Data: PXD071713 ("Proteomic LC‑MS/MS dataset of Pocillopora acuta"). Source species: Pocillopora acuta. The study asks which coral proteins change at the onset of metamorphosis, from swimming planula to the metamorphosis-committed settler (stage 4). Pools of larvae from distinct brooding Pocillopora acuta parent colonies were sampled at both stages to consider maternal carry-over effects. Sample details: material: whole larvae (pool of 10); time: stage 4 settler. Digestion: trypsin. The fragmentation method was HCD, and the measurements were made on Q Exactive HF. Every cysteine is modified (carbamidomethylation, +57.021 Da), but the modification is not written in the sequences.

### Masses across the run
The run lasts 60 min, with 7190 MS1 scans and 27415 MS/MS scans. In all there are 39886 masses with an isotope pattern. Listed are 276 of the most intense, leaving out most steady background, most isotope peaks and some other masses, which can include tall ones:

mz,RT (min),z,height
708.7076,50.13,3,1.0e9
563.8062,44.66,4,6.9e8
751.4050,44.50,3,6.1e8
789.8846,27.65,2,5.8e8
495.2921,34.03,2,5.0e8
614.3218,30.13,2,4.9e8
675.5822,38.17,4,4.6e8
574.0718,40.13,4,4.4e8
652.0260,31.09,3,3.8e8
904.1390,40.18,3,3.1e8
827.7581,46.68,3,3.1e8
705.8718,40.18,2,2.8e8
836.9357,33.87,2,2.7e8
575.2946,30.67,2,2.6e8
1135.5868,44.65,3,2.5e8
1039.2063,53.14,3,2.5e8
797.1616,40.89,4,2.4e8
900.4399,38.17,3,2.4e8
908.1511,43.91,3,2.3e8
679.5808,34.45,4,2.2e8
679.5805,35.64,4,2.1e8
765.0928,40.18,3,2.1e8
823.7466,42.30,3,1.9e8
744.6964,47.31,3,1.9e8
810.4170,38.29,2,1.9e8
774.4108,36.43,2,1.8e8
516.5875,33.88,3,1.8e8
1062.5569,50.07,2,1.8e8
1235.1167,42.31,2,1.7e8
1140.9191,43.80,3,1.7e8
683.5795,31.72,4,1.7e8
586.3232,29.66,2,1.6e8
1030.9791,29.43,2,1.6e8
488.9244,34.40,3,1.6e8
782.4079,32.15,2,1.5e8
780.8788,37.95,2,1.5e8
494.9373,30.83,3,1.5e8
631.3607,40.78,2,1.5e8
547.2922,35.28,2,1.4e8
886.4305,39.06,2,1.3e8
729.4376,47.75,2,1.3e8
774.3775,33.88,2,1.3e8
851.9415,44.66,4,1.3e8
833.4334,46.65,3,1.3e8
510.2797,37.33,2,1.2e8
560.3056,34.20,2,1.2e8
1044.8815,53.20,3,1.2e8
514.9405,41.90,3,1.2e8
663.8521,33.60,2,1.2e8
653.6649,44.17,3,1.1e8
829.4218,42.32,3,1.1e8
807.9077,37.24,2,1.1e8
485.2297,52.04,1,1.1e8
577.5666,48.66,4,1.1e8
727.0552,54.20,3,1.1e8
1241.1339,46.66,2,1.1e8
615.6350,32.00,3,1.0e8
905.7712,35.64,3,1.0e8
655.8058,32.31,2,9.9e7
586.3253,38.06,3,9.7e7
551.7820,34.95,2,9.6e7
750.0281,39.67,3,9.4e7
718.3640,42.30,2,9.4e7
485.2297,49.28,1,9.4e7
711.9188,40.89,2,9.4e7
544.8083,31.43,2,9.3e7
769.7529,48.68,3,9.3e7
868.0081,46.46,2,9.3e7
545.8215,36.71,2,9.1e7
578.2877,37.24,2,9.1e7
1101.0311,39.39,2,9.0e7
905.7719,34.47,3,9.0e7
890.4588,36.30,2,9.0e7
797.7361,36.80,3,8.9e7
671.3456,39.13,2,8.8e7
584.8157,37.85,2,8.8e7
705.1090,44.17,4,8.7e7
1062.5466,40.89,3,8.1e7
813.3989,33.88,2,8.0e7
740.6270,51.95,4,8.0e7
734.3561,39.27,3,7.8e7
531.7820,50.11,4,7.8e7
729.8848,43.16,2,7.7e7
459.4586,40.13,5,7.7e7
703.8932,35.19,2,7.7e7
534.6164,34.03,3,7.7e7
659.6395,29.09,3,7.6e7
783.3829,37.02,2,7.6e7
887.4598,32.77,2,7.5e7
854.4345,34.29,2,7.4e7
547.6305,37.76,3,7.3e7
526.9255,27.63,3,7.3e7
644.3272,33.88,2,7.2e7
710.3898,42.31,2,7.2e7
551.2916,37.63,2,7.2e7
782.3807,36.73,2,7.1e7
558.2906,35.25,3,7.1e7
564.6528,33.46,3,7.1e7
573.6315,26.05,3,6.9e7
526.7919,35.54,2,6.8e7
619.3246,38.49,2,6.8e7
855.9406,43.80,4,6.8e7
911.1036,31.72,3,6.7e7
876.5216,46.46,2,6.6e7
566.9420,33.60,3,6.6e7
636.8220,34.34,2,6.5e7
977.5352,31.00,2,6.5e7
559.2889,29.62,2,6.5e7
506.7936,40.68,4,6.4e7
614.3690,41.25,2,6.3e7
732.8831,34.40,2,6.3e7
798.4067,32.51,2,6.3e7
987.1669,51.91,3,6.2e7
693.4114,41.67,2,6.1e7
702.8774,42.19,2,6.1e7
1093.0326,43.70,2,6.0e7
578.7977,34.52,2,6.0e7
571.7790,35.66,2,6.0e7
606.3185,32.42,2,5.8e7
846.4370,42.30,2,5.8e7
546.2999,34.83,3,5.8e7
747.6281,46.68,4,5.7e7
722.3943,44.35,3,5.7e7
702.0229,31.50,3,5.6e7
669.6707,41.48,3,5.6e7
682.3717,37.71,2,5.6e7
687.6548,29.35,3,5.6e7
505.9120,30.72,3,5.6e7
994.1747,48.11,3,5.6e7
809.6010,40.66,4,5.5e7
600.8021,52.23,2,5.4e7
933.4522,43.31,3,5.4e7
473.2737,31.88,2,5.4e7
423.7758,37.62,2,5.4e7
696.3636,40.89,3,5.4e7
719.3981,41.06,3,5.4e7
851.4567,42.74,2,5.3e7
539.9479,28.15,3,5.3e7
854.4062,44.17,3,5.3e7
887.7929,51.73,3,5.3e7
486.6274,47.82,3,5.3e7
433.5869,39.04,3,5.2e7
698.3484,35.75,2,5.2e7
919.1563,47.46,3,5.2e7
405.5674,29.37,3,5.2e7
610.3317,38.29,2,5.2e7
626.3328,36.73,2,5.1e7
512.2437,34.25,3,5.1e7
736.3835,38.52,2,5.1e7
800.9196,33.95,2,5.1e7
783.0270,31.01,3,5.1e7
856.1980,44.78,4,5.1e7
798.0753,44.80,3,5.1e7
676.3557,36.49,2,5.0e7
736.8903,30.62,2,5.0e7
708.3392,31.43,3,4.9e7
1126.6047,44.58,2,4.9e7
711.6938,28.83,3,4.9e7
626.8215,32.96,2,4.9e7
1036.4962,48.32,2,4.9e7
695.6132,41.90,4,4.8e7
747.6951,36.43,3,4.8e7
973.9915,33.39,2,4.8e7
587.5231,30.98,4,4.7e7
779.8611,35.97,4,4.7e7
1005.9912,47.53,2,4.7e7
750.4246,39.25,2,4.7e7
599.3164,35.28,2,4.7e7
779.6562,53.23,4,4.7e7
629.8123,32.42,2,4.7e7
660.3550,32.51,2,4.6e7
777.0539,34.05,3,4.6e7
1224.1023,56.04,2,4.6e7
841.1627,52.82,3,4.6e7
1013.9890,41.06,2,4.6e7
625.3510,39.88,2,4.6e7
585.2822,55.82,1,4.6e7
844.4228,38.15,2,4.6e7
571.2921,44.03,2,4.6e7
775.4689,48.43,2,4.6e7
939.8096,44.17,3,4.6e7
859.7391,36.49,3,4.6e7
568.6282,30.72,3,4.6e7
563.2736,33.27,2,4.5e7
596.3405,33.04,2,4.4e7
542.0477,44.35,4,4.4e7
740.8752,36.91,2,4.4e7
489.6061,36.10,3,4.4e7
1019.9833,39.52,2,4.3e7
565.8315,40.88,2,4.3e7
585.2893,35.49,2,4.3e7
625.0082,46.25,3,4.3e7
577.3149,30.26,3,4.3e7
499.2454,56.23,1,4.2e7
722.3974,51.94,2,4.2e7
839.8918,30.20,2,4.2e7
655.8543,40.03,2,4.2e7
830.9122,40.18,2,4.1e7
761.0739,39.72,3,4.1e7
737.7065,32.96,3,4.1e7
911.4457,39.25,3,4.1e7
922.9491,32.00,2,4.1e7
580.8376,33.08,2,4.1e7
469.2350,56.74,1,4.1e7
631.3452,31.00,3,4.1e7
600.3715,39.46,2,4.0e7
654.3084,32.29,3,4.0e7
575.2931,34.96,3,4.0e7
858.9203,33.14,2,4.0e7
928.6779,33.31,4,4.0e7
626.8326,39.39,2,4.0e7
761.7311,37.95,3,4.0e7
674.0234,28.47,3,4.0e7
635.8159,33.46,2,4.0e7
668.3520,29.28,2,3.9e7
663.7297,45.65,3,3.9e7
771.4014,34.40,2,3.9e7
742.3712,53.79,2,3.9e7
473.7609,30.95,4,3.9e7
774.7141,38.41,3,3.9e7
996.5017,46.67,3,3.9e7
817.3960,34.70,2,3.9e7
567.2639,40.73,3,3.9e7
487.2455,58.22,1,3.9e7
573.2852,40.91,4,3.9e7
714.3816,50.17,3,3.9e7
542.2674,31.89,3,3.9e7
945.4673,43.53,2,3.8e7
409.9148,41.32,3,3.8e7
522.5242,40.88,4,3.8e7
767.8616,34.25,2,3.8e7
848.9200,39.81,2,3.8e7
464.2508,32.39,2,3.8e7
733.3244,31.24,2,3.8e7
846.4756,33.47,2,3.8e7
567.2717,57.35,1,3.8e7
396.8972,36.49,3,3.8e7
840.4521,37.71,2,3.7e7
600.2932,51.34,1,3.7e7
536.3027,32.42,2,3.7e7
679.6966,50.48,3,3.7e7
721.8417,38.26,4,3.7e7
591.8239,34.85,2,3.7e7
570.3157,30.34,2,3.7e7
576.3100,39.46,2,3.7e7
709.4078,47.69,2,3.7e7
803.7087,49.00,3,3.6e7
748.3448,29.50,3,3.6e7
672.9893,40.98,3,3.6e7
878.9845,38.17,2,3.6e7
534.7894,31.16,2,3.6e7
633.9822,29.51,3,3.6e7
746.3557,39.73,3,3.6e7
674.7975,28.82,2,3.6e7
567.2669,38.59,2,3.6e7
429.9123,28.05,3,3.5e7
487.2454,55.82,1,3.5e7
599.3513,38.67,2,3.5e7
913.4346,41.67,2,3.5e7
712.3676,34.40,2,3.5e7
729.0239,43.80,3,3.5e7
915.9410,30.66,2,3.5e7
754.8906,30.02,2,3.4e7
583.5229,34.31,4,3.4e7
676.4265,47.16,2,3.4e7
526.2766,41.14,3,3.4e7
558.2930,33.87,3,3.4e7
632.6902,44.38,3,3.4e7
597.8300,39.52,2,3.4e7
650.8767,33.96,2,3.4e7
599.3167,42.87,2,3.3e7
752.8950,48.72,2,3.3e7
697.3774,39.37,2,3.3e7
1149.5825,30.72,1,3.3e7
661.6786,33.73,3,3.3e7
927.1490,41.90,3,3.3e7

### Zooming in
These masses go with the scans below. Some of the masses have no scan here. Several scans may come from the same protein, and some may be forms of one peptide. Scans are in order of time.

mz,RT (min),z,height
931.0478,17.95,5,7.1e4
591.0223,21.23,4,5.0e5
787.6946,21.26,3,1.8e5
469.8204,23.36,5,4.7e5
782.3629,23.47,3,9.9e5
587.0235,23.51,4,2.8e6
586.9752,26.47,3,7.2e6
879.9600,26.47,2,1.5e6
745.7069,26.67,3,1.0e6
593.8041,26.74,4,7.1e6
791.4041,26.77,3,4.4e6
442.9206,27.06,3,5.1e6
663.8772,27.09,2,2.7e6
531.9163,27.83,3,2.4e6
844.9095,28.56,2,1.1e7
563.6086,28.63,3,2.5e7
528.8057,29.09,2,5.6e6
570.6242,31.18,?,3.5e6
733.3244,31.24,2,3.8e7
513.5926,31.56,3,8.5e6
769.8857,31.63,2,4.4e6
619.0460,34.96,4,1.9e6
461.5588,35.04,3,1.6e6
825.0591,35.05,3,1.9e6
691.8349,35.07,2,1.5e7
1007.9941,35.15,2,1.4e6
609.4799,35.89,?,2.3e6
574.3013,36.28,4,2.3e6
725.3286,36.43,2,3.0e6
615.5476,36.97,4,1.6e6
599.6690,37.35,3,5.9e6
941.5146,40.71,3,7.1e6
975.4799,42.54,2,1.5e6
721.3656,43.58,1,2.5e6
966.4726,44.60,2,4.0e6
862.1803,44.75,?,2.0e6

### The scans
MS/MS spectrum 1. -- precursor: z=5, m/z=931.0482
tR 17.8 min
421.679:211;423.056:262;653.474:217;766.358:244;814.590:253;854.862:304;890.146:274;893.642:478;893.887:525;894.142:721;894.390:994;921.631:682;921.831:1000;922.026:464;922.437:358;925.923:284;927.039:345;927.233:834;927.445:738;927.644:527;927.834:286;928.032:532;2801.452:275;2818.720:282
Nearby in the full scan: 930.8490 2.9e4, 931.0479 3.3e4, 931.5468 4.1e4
Peptide candidates: none found

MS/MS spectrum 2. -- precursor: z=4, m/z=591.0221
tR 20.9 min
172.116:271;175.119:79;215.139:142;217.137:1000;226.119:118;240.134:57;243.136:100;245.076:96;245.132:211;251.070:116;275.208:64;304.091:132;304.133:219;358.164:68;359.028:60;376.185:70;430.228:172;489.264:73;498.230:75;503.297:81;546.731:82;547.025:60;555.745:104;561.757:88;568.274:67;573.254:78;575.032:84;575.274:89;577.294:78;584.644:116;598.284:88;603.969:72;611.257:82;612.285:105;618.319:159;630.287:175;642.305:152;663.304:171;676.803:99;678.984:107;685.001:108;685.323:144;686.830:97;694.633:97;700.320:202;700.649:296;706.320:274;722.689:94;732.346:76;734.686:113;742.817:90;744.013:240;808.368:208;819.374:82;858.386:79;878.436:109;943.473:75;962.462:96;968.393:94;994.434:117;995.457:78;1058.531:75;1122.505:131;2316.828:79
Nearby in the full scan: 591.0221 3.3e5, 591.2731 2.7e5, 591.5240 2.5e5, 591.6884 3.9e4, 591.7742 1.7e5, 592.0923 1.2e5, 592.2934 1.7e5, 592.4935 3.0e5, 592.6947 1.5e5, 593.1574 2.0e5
Peptide candidates:
1. MLEDEKNEIHDELM(+15.99)DNNKK [very strong, 99%]
Identified fragments:
a2 217.137
b2 245.132
y2 275.208
y4 503.297
y9++ 561.757
y10-CH4SO++ 598.284
y5 618.319
y10++ 630.287
y16+++ 663.304
y11++ 686.830
y17+++ 706.320
y18+++ 744.013
y13++ 808.368
y7 878.436
y9 1122.505

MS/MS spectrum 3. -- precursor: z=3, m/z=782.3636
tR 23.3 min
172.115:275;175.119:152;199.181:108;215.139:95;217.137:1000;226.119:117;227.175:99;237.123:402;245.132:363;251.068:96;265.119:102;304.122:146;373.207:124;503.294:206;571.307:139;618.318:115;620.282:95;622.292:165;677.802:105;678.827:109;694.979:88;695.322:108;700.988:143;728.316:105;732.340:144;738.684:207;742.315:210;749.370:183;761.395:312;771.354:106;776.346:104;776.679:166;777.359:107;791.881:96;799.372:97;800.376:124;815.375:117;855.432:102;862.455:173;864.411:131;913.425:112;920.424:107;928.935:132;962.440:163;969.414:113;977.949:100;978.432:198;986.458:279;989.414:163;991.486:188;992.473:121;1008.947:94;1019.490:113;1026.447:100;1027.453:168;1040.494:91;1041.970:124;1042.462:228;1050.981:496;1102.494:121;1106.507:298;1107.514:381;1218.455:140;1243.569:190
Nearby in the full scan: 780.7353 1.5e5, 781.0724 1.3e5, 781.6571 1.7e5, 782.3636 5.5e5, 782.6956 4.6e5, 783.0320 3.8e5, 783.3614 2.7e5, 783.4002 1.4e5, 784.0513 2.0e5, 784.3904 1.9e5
Against scan 2, the neutral mass is about 15.99 Da lighter. The peaks in common include scan 2's b2, y4 and y5. Moved by the same mass, divided by the ion's charge: scan 2's y7 to 862.455, y9 to 1106.507, y10++ to 622.292, y11++ to 678.827, y13++ to 800.376.
Peptide candidates:
1. MLEDEKNEIHDELMDNNKK [very strong, 99%]
Identified fragments:
a2 217.137
b2 245.132
y4 503.294
y5 618.318
b10++ 620.282
y10++ 622.292
b11++ 677.802
y11++ 678.827
y17+++ 700.988
b6-H2O 728.316
y6-NH3 732.340
y18+++ 738.684
b12++ 742.315
y6 749.370
precursor-H2O+++ 776.346
precursor-NH3+++ 776.679
y13++ 800.376
y14-H2O++ 855.432
y7 862.455
y14++ 864.411
y15-NH3++ 920.424
y15++ 928.935
y16-NH3++ 977.949
y16++ 986.458
b8 989.414
y8 991.486
y17-H2O++ 1041.970
y17-NH3++ 1042.462
y17++ 1050.981
b9 1102.494
y9 1106.507
y18++ 1107.514
y10 1243.569

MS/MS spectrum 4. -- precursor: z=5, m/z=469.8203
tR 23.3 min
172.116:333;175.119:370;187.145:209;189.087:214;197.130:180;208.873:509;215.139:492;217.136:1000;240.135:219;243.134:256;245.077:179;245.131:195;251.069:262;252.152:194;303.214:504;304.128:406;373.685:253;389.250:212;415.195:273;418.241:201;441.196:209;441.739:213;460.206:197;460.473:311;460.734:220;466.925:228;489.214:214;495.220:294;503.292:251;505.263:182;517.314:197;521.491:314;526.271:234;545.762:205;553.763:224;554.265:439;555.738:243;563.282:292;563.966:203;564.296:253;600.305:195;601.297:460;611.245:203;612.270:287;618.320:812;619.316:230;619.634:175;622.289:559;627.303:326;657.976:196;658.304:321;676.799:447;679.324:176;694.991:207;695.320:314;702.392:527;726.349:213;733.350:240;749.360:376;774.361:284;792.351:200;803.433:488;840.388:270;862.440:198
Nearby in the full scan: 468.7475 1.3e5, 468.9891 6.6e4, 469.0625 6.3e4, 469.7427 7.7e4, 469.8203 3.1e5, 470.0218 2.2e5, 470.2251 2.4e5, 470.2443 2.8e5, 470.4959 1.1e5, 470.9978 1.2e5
The same neutral mass as scan 3, in a different charge state and at about the same time. Shared peaks include scan 3's b2, y4, y5, y6, y7 and y10++.
Peptide candidates:
1. MLEDEKNEIHDELMDNNKK [very strong, 99%]
Identified fragments:
a2 217.136
b2 245.131
y4++ 252.152
y3 389.250
y10+++ 415.195
b8++ 495.220
y4 503.292
y9++ 553.763
y5-H2O 600.305
y5-NH3 601.297
y5 618.320
y15+++ 619.634
y10++ 622.289
y16+++ 657.976
y6 749.360
y7 862.440

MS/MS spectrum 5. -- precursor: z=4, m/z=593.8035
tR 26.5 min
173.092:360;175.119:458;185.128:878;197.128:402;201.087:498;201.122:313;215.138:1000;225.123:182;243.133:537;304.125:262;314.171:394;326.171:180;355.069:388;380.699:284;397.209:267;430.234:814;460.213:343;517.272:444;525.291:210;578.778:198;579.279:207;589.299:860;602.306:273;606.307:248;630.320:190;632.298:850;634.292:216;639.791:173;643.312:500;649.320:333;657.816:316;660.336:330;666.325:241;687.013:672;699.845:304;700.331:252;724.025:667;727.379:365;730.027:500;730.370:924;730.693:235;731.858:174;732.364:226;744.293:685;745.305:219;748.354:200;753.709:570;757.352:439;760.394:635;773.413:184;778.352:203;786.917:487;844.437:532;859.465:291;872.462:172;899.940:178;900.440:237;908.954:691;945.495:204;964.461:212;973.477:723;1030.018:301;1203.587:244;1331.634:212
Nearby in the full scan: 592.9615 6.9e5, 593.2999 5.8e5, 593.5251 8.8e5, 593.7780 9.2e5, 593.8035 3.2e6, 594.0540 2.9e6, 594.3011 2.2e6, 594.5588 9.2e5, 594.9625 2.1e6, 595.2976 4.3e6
Peptide candidates:
1. LAELEEDLKQTQDVKDNVER [very strong, 99%]
Identified fragments:
internal AE-CO 173.092
y1 175.119
b2 185.128
internal AE 201.087
internal EL-CO 215.138
internal EL-H2O 225.123
internal EL 243.133
b3 314.171
y6++ 380.699
y7++ 430.234
y4 517.272
precursor-H2O++++ 589.299
y10++ 602.306
y15+++ 606.307
y5 632.298
y16+++ 649.320
y11-NH3++ 657.816
y11++ 666.325
y17+++ 687.013
y18+++ 730.027
y12++ 730.370
y19+++ 753.709
y6 760.394
y13++ 786.917
y14++ 844.437
y7 859.465
y15-H2O++ 899.940
y15-NH3++ 900.440
y15++ 908.954
y16-H2O++ 964.461
y16++ 973.477
y17++ 1030.018
y10 1203.587
y11 1331.634

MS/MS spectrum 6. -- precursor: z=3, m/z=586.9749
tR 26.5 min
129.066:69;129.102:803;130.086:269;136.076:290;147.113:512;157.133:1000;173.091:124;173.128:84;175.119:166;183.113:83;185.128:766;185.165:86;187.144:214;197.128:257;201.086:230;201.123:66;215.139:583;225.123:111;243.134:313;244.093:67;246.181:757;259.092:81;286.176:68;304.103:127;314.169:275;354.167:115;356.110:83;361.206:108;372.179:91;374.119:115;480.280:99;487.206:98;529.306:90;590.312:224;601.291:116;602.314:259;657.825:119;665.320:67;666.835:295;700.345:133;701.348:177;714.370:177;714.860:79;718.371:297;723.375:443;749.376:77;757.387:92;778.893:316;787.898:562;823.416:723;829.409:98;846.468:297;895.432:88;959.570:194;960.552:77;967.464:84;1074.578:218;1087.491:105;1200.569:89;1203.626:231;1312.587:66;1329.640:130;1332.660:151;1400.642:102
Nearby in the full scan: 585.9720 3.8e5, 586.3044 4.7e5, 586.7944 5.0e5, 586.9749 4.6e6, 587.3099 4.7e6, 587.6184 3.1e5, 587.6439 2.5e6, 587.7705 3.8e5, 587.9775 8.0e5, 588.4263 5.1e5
Relative to scan 5, the neutral mass is about 613.28 Da lighter. Recurring here: scan 5's b2 and b3. Shifted by that mass, divided by the ion's charge: that scan's y6 to 147.113 (y1 here), y7 to 246.181 (y2 here), y10 to 590.312 (y5 here), y13++ to 480.280 (y8++ here), y15++ to 602.314 (y10++ here).
Peptide candidates:
1. LAELEEDLKQTQDVK [very strong, 99%]
Identified fragments:
y1-H2O 129.102
y1-NH3 130.086
y1 147.113
a2 157.133
internal AE-CO 173.091
b2 185.128
internal AE 201.086
internal EL-CO 215.139
internal EL-H2O 225.123
internal EL 243.134
internal QD 244.093
y2 246.181
internal EE 259.092
a3 286.176
b3 314.169
internal ELE-H2O 354.167
internal EED-H2O 356.110
y3 361.206
internal ELE 372.179
internal EED 374.119
y8++ 480.280
internal LEED 487.206
y5 590.312
y10++ 602.314
y11-H2O++ 657.825
y11++ 666.835
y6-NH3 701.348
y12-H2O++ 714.370
y12-NH3++ 714.860
y6 718.371
y12++ 723.375
y13-H2O++ 778.893
y13++ 787.898
y14++ 823.416
y7 846.468
b8-H2O 895.432
y9 1074.578
y10 1203.626
y11 1332.660

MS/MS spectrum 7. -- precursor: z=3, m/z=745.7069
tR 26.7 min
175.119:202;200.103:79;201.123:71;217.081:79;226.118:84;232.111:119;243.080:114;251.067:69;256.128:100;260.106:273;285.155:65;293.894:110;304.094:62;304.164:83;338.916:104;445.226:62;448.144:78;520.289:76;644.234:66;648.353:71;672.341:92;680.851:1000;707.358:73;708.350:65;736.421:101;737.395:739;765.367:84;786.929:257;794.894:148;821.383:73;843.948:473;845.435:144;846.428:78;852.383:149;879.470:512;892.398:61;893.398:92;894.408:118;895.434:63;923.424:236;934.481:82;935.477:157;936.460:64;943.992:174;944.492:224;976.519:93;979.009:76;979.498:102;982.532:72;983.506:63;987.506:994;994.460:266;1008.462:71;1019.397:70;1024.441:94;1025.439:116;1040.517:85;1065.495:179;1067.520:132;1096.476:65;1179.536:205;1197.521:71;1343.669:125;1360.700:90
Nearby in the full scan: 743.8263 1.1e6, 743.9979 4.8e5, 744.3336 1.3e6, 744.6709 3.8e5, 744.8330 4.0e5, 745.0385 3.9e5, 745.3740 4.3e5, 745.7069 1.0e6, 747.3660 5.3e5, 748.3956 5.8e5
Peptide candidates:
1. VCSEANVIPSSTNPTRPFTR at M+2 [very strong, 99%]
Identified fragments:
y1 175.119
internal SE 217.081
a2 232.111
b2 260.106
internal ANV 285.155
y4 520.289
b6-NH3 644.234
y12-NH3++ 672.341
y12++ 680.851
y13++ 737.395
y14++ 786.929
y15++ 843.948
y16++ 879.470
y17-NH3++ 935.477
y17++ 943.992
y17++ isotope 944.492
y18++ 987.506
y19++ 1067.520
y12-NH3 1343.669
y12 1360.700

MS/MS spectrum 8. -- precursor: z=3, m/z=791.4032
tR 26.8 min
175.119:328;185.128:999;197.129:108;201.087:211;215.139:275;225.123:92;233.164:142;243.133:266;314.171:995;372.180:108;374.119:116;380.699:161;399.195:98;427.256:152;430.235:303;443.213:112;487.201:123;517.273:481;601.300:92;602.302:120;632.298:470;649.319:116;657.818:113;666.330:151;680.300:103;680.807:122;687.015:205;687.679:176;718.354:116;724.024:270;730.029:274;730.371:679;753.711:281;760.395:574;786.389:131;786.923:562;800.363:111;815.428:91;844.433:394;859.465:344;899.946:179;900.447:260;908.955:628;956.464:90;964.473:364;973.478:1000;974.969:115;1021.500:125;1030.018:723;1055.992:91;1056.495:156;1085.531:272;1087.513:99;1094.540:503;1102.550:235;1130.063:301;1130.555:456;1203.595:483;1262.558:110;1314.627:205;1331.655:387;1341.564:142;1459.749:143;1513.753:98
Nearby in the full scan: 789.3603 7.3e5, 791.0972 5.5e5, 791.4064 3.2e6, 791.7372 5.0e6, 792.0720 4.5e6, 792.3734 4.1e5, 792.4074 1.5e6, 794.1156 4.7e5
The same neutral mass as scan 5, at another charge and at about the same time. Shared peaks include that scan's y13++, y14++, y15++, y16++, y17++, y17+++, y18+++ and y19+++.
Peptide candidates:
1. LAELEEDLKQTQDVKDNVER [very strong, 99%]
Identified fragments:
y1 175.119
b2 185.128
internal AE 201.087
internal EL-CO 215.139
internal EL-H2O 225.123
internal EL 243.133
b3 314.171
internal EED 374.119
y6++ 380.699
b4 427.256
y7++ 430.235
internal AELE 443.213
internal LEED 487.201
y4 517.273
y10++ 602.302
y5 632.298
y11-NH3++ 657.818
y11++ 666.330
y17+++ 687.015
y18+++ 730.029
y19+++ 753.711
y6 760.395
y13++ 786.923
b7 800.363
y14++ 844.433
y7 859.465
y15-H2O++ 899.946
y15-NH3++ 900.447
y15++ 908.955
y16-H2O++ 964.473
y16++ 973.478
y17-NH3++ 1021.500
y17++ 1030.018
y9-NH3 1085.531
y18++ 1094.540
y9 1102.550
y19++ 1130.063
y19++ isotope 1130.555
y10 1203.595
y11-NH3 1314.627
y11 1331.655
y12 1459.749

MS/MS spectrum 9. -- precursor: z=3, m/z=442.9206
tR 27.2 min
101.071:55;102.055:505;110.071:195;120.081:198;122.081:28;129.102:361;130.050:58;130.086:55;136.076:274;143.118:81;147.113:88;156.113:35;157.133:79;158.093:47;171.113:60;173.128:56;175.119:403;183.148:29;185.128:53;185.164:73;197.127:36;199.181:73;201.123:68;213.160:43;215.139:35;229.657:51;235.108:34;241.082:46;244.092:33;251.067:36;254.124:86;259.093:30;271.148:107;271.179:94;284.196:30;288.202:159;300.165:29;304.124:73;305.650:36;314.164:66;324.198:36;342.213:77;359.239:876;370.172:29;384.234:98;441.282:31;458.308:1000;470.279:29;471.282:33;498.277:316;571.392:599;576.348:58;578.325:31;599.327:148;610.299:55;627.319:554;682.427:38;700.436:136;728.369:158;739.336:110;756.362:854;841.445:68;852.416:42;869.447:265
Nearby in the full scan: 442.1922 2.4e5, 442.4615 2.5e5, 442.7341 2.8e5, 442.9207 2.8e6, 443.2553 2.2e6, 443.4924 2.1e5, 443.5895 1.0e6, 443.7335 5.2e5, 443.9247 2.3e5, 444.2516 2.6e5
Peptide candidates:
1. NRLNEELVAIR [very strong, 99%]
Identified fragments:
imm. E 102.055
internal VA-CO 143.118
internal AI-CO 157.133
y1-NH3 158.093
internal VA 171.113
y1 175.119
internal AI 185.128
internal LV-CO 185.164
internal LV 213.160
y4++ 229.657
internal EE-H2O 241.082
internal NE 244.092
b2-NH3 254.124
internal EE 259.093
b2 271.148
y2-NH3 271.179
internal LVA 284.196
y2 288.202
b5-NH3++ 305.650
b5++ 314.164
y3-NH3 342.213
y3 359.239
b6-NH3++ 370.172
b3 384.234
y4-NH3 441.282
y4 458.308
a4 470.279
b4 498.277
y5 571.392
a5 599.327
b5-NH3 610.299
b5 627.319
y6-H2O 682.427
y6 700.436
a6 728.369
b6-NH3 739.336
b6 756.362
a7 841.445
b7-NH3 852.416
b7 869.447

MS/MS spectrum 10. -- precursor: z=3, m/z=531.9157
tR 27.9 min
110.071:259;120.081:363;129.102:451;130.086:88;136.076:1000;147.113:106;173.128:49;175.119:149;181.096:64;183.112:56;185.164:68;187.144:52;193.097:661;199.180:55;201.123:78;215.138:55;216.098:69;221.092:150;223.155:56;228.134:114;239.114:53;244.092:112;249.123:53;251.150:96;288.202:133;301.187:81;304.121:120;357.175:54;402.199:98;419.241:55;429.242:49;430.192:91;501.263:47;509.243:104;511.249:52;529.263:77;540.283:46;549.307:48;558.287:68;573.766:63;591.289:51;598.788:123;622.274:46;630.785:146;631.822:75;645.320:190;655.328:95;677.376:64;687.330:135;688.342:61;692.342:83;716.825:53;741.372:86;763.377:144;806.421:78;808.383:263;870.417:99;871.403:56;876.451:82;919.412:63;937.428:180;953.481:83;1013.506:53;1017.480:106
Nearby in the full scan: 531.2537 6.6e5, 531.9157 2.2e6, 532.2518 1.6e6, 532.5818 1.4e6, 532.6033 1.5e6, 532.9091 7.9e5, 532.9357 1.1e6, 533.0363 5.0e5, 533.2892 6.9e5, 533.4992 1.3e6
Peptide candidates:
1. GYLNEFEQM(+15.99)YRK [very strong, 99%]
Identified fragments:
imm. F 120.081
y1-H2O 129.102
y1-NH3 130.086
imm. Y 136.076
y1 147.113
a2 193.097
internal NE-CO 216.098
b2 221.092
internal LN 228.134
internal NE 244.092
internal LNE 357.175
y7++ 509.243
y8++ 573.766
y9-CH4SO++ 598.788
y9-NH3++ 622.274
y9++ 630.785
y10-CH4SO++ 655.328
y5-CH4SO 677.376
y10++ 687.330
y5 741.372
y6-CH4SO 806.421
y6 870.417
y7-CH4SO 953.481
y7 1017.480

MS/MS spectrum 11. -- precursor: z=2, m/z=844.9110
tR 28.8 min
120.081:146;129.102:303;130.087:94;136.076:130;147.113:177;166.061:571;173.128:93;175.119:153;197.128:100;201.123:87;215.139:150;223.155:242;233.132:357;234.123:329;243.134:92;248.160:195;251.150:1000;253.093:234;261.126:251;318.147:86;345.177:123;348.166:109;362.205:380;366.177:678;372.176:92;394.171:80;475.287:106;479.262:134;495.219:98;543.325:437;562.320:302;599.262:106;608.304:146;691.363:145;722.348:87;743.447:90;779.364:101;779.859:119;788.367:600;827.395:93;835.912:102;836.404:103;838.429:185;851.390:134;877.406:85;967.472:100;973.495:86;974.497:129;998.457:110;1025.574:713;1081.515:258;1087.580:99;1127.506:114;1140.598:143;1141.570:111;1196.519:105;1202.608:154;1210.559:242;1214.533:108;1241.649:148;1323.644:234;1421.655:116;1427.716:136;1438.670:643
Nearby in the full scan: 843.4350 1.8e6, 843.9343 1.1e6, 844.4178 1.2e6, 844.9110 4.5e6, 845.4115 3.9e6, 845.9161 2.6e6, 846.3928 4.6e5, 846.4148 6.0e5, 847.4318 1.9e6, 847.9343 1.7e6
Peptide candidates:
1. IHDLENEFESINTK [very strong, 99%]
Identified fragments:
imm. F 120.081
y1-H2O 129.102
y1-NH3 130.087
y1 147.113
internal SI-CO 173.128
internal SI 201.123
internal LE-CO 215.139
a2 223.155
internal LE 243.134
y2 248.160
b2 251.150
internal HD 253.093
y3-NH3 345.177
b3-H2O 348.166
y3 362.205
b3 366.177
y4 475.287
b4 479.262
internal HDLE 495.219
y5 562.320
b10-NH3++ 599.262
b5 608.304
y6 691.363
b6 722.348
y13-H2O++ 779.364
y13-NH3++ 779.859
y13++ 788.367
precursor-H2O++ 835.912
precursor-NH3++ 836.404
y7 838.429
b7 851.390
y8 967.472
b8 998.457
y9 1081.515
b9 1127.506
b10-H2O 1196.519
y10 1210.559
b10 1214.533
y11 1323.644
y12-NH3 1421.655
y12 1438.670

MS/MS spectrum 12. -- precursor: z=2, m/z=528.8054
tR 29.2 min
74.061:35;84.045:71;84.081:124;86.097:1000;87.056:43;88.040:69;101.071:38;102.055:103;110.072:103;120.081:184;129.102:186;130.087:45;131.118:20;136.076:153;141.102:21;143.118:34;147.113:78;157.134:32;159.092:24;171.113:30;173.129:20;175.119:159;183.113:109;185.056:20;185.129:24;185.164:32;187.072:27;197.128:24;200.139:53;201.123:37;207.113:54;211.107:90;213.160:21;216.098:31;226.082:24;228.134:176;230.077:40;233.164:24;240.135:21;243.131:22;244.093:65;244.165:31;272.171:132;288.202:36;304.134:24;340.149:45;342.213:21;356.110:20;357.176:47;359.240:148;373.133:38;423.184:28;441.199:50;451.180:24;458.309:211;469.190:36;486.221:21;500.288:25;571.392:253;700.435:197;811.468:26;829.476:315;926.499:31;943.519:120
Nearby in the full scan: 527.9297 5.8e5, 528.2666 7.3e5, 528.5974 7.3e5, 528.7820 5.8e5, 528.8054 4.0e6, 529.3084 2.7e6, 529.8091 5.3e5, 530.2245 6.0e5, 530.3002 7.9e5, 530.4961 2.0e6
Compared with scan 9, the neutral mass is about 270.14 Da lighter. Shared peaks include that scan's y1, y2, y3, y4, y5 and y6. Moved by the same mass: that scan's b4 to 228.134 (b2 here), b5 to 357.176 (b3 here), b6 to 486.221 (b4 here).
Peptide candidates:
1. LNEELVAIR [very strong, 99%]
Identified fragments:
imm. E-H2O 84.045
imm. L/I 86.097
imm. N 87.056
imm. E 102.055
internal VA-CO 143.118
internal AI-CO 157.134
internal VA 171.113
y1 175.119
internal AI 185.129
internal LV-CO 185.164
a2 200.139
b2-NH3 211.107
internal LV 213.160
internal NE-CO 216.098
internal NE-H2O 226.082
b2 228.134
internal NE 244.093
y2 288.202
b3-NH3 340.149
y3-NH3 342.213
b3 357.176
y3 359.240
internal NEE 373.133
y4 458.309
b4-NH3 469.190
b4 486.221
y5 571.392
y6 700.435
y7-H2O 811.468
y7 829.476
y8-NH3 926.499
y8 943.519

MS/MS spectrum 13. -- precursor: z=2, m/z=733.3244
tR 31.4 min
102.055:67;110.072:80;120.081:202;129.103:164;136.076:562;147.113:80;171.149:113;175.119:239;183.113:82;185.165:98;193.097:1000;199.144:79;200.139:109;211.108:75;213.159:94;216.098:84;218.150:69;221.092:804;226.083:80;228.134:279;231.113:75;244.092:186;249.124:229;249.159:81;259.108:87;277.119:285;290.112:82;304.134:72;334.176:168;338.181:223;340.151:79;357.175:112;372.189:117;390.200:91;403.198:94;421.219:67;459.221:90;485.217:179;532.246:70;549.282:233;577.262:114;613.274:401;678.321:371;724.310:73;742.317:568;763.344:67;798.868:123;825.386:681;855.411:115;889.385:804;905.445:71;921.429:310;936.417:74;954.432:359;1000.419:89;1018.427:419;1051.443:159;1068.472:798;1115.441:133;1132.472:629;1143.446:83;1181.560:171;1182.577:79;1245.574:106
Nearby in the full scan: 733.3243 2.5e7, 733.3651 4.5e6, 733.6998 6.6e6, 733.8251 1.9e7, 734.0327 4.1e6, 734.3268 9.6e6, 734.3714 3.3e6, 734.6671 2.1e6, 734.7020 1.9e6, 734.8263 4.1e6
Relative to scan 10, this peptide measures about 128.09 Da lighter. Recurring here: that scan's b2. Moved by the same mass: that scan's y5 to 613.274 (y4 here), y6 to 742.317 (y5 here), y7 to 889.385 (y6 here).
Peptide candidates:
1. GYLNEFEQM(+15.99)YR [very strong, 99%]
Identified fragments:
imm. E 102.055
imm. F 120.081
imm. Y 136.076
y1 175.119
a2 193.097
internal LN-CO 200.139
internal NE-CO 216.098
b2 221.092
internal NE-H2O 226.083
internal LN 228.134
internal NE 244.092
internal EF-CO 249.124
internal EF-H2O 259.108
internal EF 277.119
b3 334.176
y2 338.181
internal LNE 357.175
y3-CH4SO 421.219
y3 485.217
b5 577.262
y4 613.274
y5-CH4SO 678.321
y5 742.317
y6-CH4SO 825.386
y6 889.385
y7-CH4SO 954.432
y7-H2O 1000.419
y7 1018.427
y8-CH4SO 1068.472
y8-NH3 1115.441
y8 1132.472
y9-CH4SO 1181.560

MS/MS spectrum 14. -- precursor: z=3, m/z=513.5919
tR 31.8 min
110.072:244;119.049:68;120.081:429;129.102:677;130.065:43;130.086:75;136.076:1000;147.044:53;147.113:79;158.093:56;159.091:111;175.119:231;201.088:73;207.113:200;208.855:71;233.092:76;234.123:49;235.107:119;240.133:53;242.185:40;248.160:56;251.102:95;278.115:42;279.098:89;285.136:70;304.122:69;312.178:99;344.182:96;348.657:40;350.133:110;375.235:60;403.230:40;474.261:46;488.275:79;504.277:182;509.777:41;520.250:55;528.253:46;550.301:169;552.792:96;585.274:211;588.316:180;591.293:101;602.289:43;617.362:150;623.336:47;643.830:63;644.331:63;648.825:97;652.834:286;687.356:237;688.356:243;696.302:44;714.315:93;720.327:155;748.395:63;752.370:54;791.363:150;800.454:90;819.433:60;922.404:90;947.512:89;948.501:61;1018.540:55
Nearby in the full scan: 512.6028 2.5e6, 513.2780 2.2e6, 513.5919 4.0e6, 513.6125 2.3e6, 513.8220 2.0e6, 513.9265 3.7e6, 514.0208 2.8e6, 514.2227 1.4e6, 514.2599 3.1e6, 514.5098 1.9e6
Peptide candidates:
1. RYAEAEAMIESLR [very strong, 99%]
Identified fragments:
imm. Y 136.076
y1-NH3 158.093
y1 175.119
y3 375.235
y4 504.277
b4 520.250
b5 591.293
y5 617.362
b6 720.327
y6 748.395
b7 791.363
y7 819.433
b8 922.404
y8 948.501
Another precursor seems to contribute: LKDYAFIHFVER [z=3] - b2 242.185, y3 403.230, y4 550.301, y5 687.356, y7 947.512, y8 1018.540

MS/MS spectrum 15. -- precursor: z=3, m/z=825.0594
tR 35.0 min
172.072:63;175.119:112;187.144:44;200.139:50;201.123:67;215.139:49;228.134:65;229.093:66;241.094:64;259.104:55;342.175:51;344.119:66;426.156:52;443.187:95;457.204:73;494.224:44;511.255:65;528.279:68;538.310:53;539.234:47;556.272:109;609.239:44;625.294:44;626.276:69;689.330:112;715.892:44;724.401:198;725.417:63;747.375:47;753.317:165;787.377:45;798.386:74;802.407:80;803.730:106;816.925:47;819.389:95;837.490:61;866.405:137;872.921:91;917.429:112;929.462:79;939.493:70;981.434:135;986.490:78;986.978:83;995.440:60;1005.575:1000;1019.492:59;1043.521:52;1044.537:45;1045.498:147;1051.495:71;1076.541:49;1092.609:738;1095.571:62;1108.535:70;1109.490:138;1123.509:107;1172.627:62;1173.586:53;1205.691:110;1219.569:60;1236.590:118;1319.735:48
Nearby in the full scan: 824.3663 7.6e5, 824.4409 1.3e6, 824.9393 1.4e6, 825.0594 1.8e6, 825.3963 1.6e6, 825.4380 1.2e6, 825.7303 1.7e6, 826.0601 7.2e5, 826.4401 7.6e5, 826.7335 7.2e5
Peptide candidates:
1. NGSLEDHIEQLKQDLSQSEM(+15.99)R [very strong, 99%]
Identified fragments:
b2 172.072
y1 175.119
b3-H2O 241.094
b3 259.104
b7 753.317
y7-CH4SO 802.407
precursor-CH4SO+++ 803.730
precursor-NH3+++ 819.389
b8 866.405
y8-CH4SO 917.429
y15++ 929.462
y8 981.434
y16++ 986.978
b9 995.440
y17-CH4SO++ 1019.492
y9-CH4SO 1045.498
y17++ 1051.495
y9 1109.490
b10 1123.509
y10-CH4SO 1173.586
b11-NH3 1219.569
b11 1236.590

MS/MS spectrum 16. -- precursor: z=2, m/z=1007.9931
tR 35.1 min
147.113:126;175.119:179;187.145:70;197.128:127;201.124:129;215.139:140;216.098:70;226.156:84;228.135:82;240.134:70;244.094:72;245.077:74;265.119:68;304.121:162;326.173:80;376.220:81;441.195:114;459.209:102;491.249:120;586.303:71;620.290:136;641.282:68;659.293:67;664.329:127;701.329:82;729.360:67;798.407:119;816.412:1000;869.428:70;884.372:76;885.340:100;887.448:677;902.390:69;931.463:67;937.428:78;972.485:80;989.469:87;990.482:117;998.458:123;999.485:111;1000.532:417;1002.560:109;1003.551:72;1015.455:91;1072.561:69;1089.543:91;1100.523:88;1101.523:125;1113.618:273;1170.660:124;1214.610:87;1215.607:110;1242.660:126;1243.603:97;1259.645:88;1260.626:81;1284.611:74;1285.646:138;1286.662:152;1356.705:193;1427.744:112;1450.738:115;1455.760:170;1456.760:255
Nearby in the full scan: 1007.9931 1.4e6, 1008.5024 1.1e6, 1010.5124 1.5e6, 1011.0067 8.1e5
Peptide candidates:
1. LTEDEANELLAPVEDTQK [very strong, 99%]
Identified fragments:
y1 147.113
a2 187.145
b2-H2O 197.128
b2 215.139
internal NE-CO 216.098
internal NE 244.094
internal ED 245.077
b3-H2O 326.173
y3 376.220
b4-H2O 441.195
b4 459.209
y4 491.249
y5 620.290
b6-H2O 641.282
b6 659.293
y7-H2O 798.407
y7 816.412
b8-H2O 884.372
b8-NH3 885.340
y8 887.448
precursor-NH3++ 999.485
y9 1000.532
b9 1015.455
y10 1113.618
y11 1242.660
y12 1356.705
y13 1427.744

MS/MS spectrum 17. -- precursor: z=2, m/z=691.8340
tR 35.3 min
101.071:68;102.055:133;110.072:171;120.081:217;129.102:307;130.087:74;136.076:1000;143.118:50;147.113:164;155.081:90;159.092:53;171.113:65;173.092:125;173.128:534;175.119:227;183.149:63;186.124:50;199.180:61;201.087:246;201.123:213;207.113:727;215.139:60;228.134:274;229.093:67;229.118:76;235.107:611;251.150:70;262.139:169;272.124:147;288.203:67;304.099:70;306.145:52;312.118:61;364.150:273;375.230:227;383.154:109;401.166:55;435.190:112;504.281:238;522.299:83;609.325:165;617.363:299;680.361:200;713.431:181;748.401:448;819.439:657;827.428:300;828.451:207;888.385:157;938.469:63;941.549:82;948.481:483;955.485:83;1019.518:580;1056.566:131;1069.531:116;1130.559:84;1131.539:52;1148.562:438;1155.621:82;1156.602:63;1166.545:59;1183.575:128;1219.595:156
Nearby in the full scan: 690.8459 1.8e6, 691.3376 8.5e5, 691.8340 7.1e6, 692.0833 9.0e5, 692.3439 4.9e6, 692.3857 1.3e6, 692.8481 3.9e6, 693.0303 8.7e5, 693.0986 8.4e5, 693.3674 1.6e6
Against scan 14, this peptide measures about 156.10 Da lighter. Recurring here: that scan's y1, y4, y5, y6, y7 and y8. Shifted by that mass: that scan's b4 to 364.150 (b3 here), b5 to 435.190 (b4 here).
Peptide candidates:
1. YAEAEAMIESLR [very strong, 99%]
Identified fragments:
imm. E 102.055
imm. Y 136.076
internal AE-CO 173.092
internal SL-CO 173.128
y1 175.119
internal AE 201.087
internal SL 201.123
a2 207.113
b2 235.107
internal AEA 272.124
y2 288.203
b3 364.150
internal AEAE 401.166
b4 435.190
y4 504.281
y5 617.363
y6 748.401
y7 819.439
y8 948.481
y9 1019.518
y10-H2O 1130.559
y10-NH3 1131.539
y10 1148.562
y11 1219.595

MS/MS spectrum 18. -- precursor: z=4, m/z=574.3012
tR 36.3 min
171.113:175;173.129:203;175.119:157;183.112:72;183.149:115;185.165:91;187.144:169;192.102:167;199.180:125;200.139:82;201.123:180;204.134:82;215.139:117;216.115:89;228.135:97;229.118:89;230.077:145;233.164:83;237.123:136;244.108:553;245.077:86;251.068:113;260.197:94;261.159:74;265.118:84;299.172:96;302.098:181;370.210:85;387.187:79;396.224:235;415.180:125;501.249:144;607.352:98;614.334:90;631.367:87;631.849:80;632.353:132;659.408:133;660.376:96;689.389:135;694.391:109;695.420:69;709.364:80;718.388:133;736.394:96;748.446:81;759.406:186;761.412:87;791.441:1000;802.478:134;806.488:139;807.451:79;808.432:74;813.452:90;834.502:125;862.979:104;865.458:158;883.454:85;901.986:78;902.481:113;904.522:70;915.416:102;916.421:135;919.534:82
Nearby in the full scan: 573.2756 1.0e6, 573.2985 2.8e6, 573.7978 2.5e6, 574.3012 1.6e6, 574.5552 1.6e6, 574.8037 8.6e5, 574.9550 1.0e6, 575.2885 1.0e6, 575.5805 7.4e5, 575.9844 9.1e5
Peptide candidates:
1. YTINPALAHGMSHVIGSIEVGK [strong, 90%]
Identified fragments:
y2 204.134
a2 237.123
b2 265.118
y6 632.353
y7 689.389
y8 802.478
y18++ 901.986
y18++ isotope 902.481

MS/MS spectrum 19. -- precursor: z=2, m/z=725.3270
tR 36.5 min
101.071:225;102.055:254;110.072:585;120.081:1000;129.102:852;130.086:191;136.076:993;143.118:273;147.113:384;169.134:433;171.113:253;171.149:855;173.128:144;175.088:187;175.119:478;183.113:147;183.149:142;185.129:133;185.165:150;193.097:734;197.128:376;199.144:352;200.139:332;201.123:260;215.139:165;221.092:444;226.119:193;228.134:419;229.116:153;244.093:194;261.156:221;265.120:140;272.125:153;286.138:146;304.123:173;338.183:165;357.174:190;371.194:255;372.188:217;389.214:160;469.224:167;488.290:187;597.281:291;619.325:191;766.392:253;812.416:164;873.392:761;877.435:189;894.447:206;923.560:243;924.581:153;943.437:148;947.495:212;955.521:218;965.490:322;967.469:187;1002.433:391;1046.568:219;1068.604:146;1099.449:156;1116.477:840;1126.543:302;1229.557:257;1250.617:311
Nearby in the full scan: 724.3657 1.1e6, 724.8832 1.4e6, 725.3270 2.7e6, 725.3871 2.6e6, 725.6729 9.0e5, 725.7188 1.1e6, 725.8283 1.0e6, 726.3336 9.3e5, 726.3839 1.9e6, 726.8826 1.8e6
Relative to scan 13, this peptide measures about 15.99 Da lighter. Shared peaks include scan 13's b2, y1 and y2. Shifted by that mass: scan 13's y3 to 469.224, y4 to 597.281, y6 to 873.392, y7 to 1002.433, y8 to 1116.477.
Peptide candidates:
1. GYLNEFEQMYR [very strong, 99%]
Identified fragments:
imm. Q 101.071
imm. E 102.055
imm. F 120.081
imm. Y 136.076
y1 175.119
a2 193.097
b2 221.092
y2 338.183
internal LNE 357.174
y3 469.224
y4 597.281
y6 873.392
y7 1002.433
y8-NH3 1099.449
y8 1116.477
y9 1229.557

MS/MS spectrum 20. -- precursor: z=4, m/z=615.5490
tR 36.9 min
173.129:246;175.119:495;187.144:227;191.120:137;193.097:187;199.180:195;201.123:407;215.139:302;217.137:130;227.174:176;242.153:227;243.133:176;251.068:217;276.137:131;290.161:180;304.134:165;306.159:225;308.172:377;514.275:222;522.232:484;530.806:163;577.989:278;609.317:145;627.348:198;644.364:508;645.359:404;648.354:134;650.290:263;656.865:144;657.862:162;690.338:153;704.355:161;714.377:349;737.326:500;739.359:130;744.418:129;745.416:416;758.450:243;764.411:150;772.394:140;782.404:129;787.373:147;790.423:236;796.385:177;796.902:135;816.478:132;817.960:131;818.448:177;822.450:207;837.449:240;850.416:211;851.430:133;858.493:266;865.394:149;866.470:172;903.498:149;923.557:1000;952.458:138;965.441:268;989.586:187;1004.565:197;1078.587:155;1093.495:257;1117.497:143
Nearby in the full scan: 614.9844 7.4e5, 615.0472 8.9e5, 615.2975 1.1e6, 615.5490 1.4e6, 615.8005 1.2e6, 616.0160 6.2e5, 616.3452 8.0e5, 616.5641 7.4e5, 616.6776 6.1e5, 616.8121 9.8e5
Peptide candidates:
1. NGSLEDHIEQLKQDLSQSEMR at M+2 [moderate, 80%]
2. N(+0.98)GSLEDHIEQLKQDLSQSEMR at M+1 [very weak, 10%]
The extra dalton could be deamidation or an isotope peak.
Identified fragments, taking the likeliest candidate:
y1 175.119
y2 306.159
y4 522.232
y5 650.290
y6 737.326
y13-H2O++ 787.373
y13++ 796.385
y7 850.416
y8 965.441
y9 1093.495

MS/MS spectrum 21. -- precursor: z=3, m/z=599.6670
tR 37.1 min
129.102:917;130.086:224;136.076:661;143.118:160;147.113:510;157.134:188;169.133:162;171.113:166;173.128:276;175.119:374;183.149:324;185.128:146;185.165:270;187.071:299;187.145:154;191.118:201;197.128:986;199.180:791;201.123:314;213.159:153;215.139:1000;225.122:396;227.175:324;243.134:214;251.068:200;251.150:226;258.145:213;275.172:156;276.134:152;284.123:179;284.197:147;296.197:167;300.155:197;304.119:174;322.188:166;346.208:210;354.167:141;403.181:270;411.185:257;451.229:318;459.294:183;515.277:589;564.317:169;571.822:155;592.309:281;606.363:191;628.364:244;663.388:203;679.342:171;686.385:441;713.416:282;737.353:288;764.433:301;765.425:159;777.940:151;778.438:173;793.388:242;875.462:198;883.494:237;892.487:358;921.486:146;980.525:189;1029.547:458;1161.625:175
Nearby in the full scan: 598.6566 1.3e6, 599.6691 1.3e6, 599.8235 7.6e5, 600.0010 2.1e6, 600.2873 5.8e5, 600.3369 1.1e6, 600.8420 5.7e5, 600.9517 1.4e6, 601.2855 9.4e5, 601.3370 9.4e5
Peptide candidates:
1. ELEGLLIHQTGFLAQK [very strong, 99%]
Identified fragments:
y1-H2O 129.102
y1-NH3 130.086
y1 147.113
a2 215.139
b2-H2O 225.122
b2 243.134
y2-NH3 258.145
y2 275.172
internal GLL 284.197
internal LEG 300.155
y3 346.208
b3-H2O 354.167
b4-H2O 411.185
y4 459.294
y9++ 515.277
y10++ 571.822
y5 606.363
y11++ 628.364
y6 663.388
y13++ 713.416
y7 764.433
y14++ 777.940
y14++ isotope 778.438
y8-NH3 875.462
y8 892.487
y9 1029.547

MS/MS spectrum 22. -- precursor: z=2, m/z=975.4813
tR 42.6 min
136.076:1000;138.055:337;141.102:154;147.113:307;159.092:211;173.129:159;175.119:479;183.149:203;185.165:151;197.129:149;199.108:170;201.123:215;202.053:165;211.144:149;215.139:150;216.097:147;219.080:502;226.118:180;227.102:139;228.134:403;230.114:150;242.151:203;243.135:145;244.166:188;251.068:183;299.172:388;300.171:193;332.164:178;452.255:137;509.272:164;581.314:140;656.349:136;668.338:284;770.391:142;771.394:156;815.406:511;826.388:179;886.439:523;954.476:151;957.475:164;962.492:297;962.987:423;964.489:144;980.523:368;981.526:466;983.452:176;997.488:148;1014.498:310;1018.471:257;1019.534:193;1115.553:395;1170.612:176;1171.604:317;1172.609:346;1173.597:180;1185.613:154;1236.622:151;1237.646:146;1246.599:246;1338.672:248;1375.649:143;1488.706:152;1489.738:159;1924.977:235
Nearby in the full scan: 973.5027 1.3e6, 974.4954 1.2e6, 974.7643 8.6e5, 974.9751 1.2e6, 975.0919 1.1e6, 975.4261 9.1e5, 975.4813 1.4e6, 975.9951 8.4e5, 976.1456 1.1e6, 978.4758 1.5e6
Peptide candidates:
1. AM(+15.99)IQSTDGFPLNFGFTGK at M+3 [strong, 85%]
2. something unlisted [very weak, 15%]
Identified fragments:
y1 147.113
b2 219.080
b3 332.164
y4 452.255
y5 509.272
y6 656.349
y7 770.391
y7 isotope 771.394
y9 980.523
y9 isotope 981.526

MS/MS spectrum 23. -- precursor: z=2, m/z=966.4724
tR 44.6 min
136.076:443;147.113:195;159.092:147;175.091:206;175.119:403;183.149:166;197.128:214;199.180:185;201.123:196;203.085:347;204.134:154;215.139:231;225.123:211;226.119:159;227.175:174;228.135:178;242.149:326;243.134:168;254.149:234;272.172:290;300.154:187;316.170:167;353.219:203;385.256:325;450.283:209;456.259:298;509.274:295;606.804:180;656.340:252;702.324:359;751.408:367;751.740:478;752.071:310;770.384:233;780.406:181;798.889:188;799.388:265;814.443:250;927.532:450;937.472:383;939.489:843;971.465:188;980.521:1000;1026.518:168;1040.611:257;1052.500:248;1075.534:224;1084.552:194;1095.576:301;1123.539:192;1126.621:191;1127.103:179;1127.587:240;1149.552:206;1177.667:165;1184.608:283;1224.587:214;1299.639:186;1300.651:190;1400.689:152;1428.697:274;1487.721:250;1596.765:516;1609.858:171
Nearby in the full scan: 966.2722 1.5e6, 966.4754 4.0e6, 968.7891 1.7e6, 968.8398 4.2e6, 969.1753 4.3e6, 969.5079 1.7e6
Peptide candidates:
1. AMIQSTDGFPLNFGFTGK at M+1 [very strong, 98%]
Identified fragments:
y1 147.113
a2 175.091
b2 203.085
y2 204.134
b3 316.170
y5 509.274
y6 656.340
y7 770.384
y15-H2O++ 799.388
y9 980.521
y10 1127.587
y11 1184.608
y12 1299.639
y12 isotope 1300.651
y13 1400.689
y14 1487.721

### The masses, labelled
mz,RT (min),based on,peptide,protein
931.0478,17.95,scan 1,unknown,-
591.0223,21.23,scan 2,MLEDEKNEIHDELM(+15.99)DNNKK,Uncharacterized protein (A0A3M6T619)
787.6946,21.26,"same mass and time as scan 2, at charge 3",MLEDEKNEIHDELM(+15.99)DNNKK,Uncharacterized protein (A0A3M6T619)
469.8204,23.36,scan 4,MLEDEKNEIHDELMDNNKK,Uncharacterized protein (A0A3M6T619)
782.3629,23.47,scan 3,MLEDEKNEIHDELMDNNKK,Uncharacterized protein (A0A3M6T619)
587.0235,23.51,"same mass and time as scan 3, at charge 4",MLEDEKNEIHDELMDNNKK,Uncharacterized protein (A0A3M6T619)
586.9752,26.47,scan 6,LAELEEDLKQTQDVK,Uncharacterized protein (A0A3M6T619)
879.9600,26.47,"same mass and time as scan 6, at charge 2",LAELEEDLKQTQDVK,Uncharacterized protein (A0A3M6T619)
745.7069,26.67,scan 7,VCSEANVIPSSTNPTRPFTR at M+2,Urease (A0AAU9X4T2)
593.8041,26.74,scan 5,LAELEEDLKQTQDVKDNVER,Uncharacterized protein (A0A3M6T619)
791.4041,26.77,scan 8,LAELEEDLKQTQDVKDNVER,Uncharacterized protein (A0A3M6T619)
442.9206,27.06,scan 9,NRLNEELVAIR,Uncharacterized protein (A0A3M6T619)
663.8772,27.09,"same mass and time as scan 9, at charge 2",NRLNEELVAIR,Uncharacterized protein (A0A3M6T619)
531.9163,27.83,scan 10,GYLNEFEQM(+15.99)YRK,Uncharacterized protein (A0A3M6T619)
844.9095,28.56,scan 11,IHDLENEFESINTK,Uncharacterized protein (A0A3M6T619)
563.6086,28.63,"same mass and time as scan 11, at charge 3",IHDLENEFESINTK,Uncharacterized protein (A0A3M6T619)
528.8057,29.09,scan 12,LNEELVAIR,Uncharacterized protein (A0A3M6T619)
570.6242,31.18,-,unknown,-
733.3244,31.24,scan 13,GYLNEFEQM(+15.99)YR,Uncharacterized protein (A0A3M6T619)
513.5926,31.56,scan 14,RYAEAEAMIESLR,Uncharacterized protein (A0A3M6T619)
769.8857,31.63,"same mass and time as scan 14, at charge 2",RYAEAEAMIESLR,Uncharacterized protein (A0A3M6T619)
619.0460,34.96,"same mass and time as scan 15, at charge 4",NGSLEDHIEQLKQDLSQSEM(+15.99)R,Uncharacterized protein (A0A3M6T619)
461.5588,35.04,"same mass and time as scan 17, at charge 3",YAEAEAMIESLR,Uncharacterized protein (A0A3M6T619)
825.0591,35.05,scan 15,NGSLEDHIEQLKQDLSQSEM(+15.99)R,Uncharacterized protein (A0A3M6T619)
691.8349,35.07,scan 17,YAEAEAMIESLR,Uncharacterized protein (A0A3M6T619)
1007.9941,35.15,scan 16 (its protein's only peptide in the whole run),LTEDEANELLAPVEDTQK,EF-hand domain-containing protein (A0A3M6UBN0) (rests on one peptide)
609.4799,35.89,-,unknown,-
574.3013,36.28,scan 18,YTINPALAHGMSHVIGSIEVGK,Urease (A0AAU9X4T2)
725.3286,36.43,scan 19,GYLNEFEQMYR,Uncharacterized protein (A0A3M6T619)
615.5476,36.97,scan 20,NGSLEDHIEQLKQDLSQSEMR at M+2 (uncertain),Uncharacterized protein (A0A3M6T619)
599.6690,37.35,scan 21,ELEGLLIHQTGFLAQK,Urease (A0AAU9X4T2)
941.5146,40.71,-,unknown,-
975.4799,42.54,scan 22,AM(+15.99)IQSTDGFPLNFGFTGK at M+3,Urease (A0AAU9X4T2)
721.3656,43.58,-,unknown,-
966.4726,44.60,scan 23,AMIQSTDGFPLNFGFTGK at M+1,Urease (A0AAU9X4T2)
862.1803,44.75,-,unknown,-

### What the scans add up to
- Scans 2, 3, 4, 5, 6, 8, 9, 10, 11, 12, 13, 14, 15, 17, 19 and 20: 11 peptides of Uncharacterized protein (pdam_00001018, A0A3M6T619, Pocillopora damicornis). These scans cover residues 50-61, 106-116, 308-328, 349-361, 406-419 and 597-635 of its 2782 residues.
- Scans 7, 18, 21, 22 and 23: 4 peptides of Urease (PMEA_00016272, A0AAU9X4T2, Pocillopora meandrina). These scans cover residues 7-22, 451-468, 563-582 and 683-704 of its 850 residues.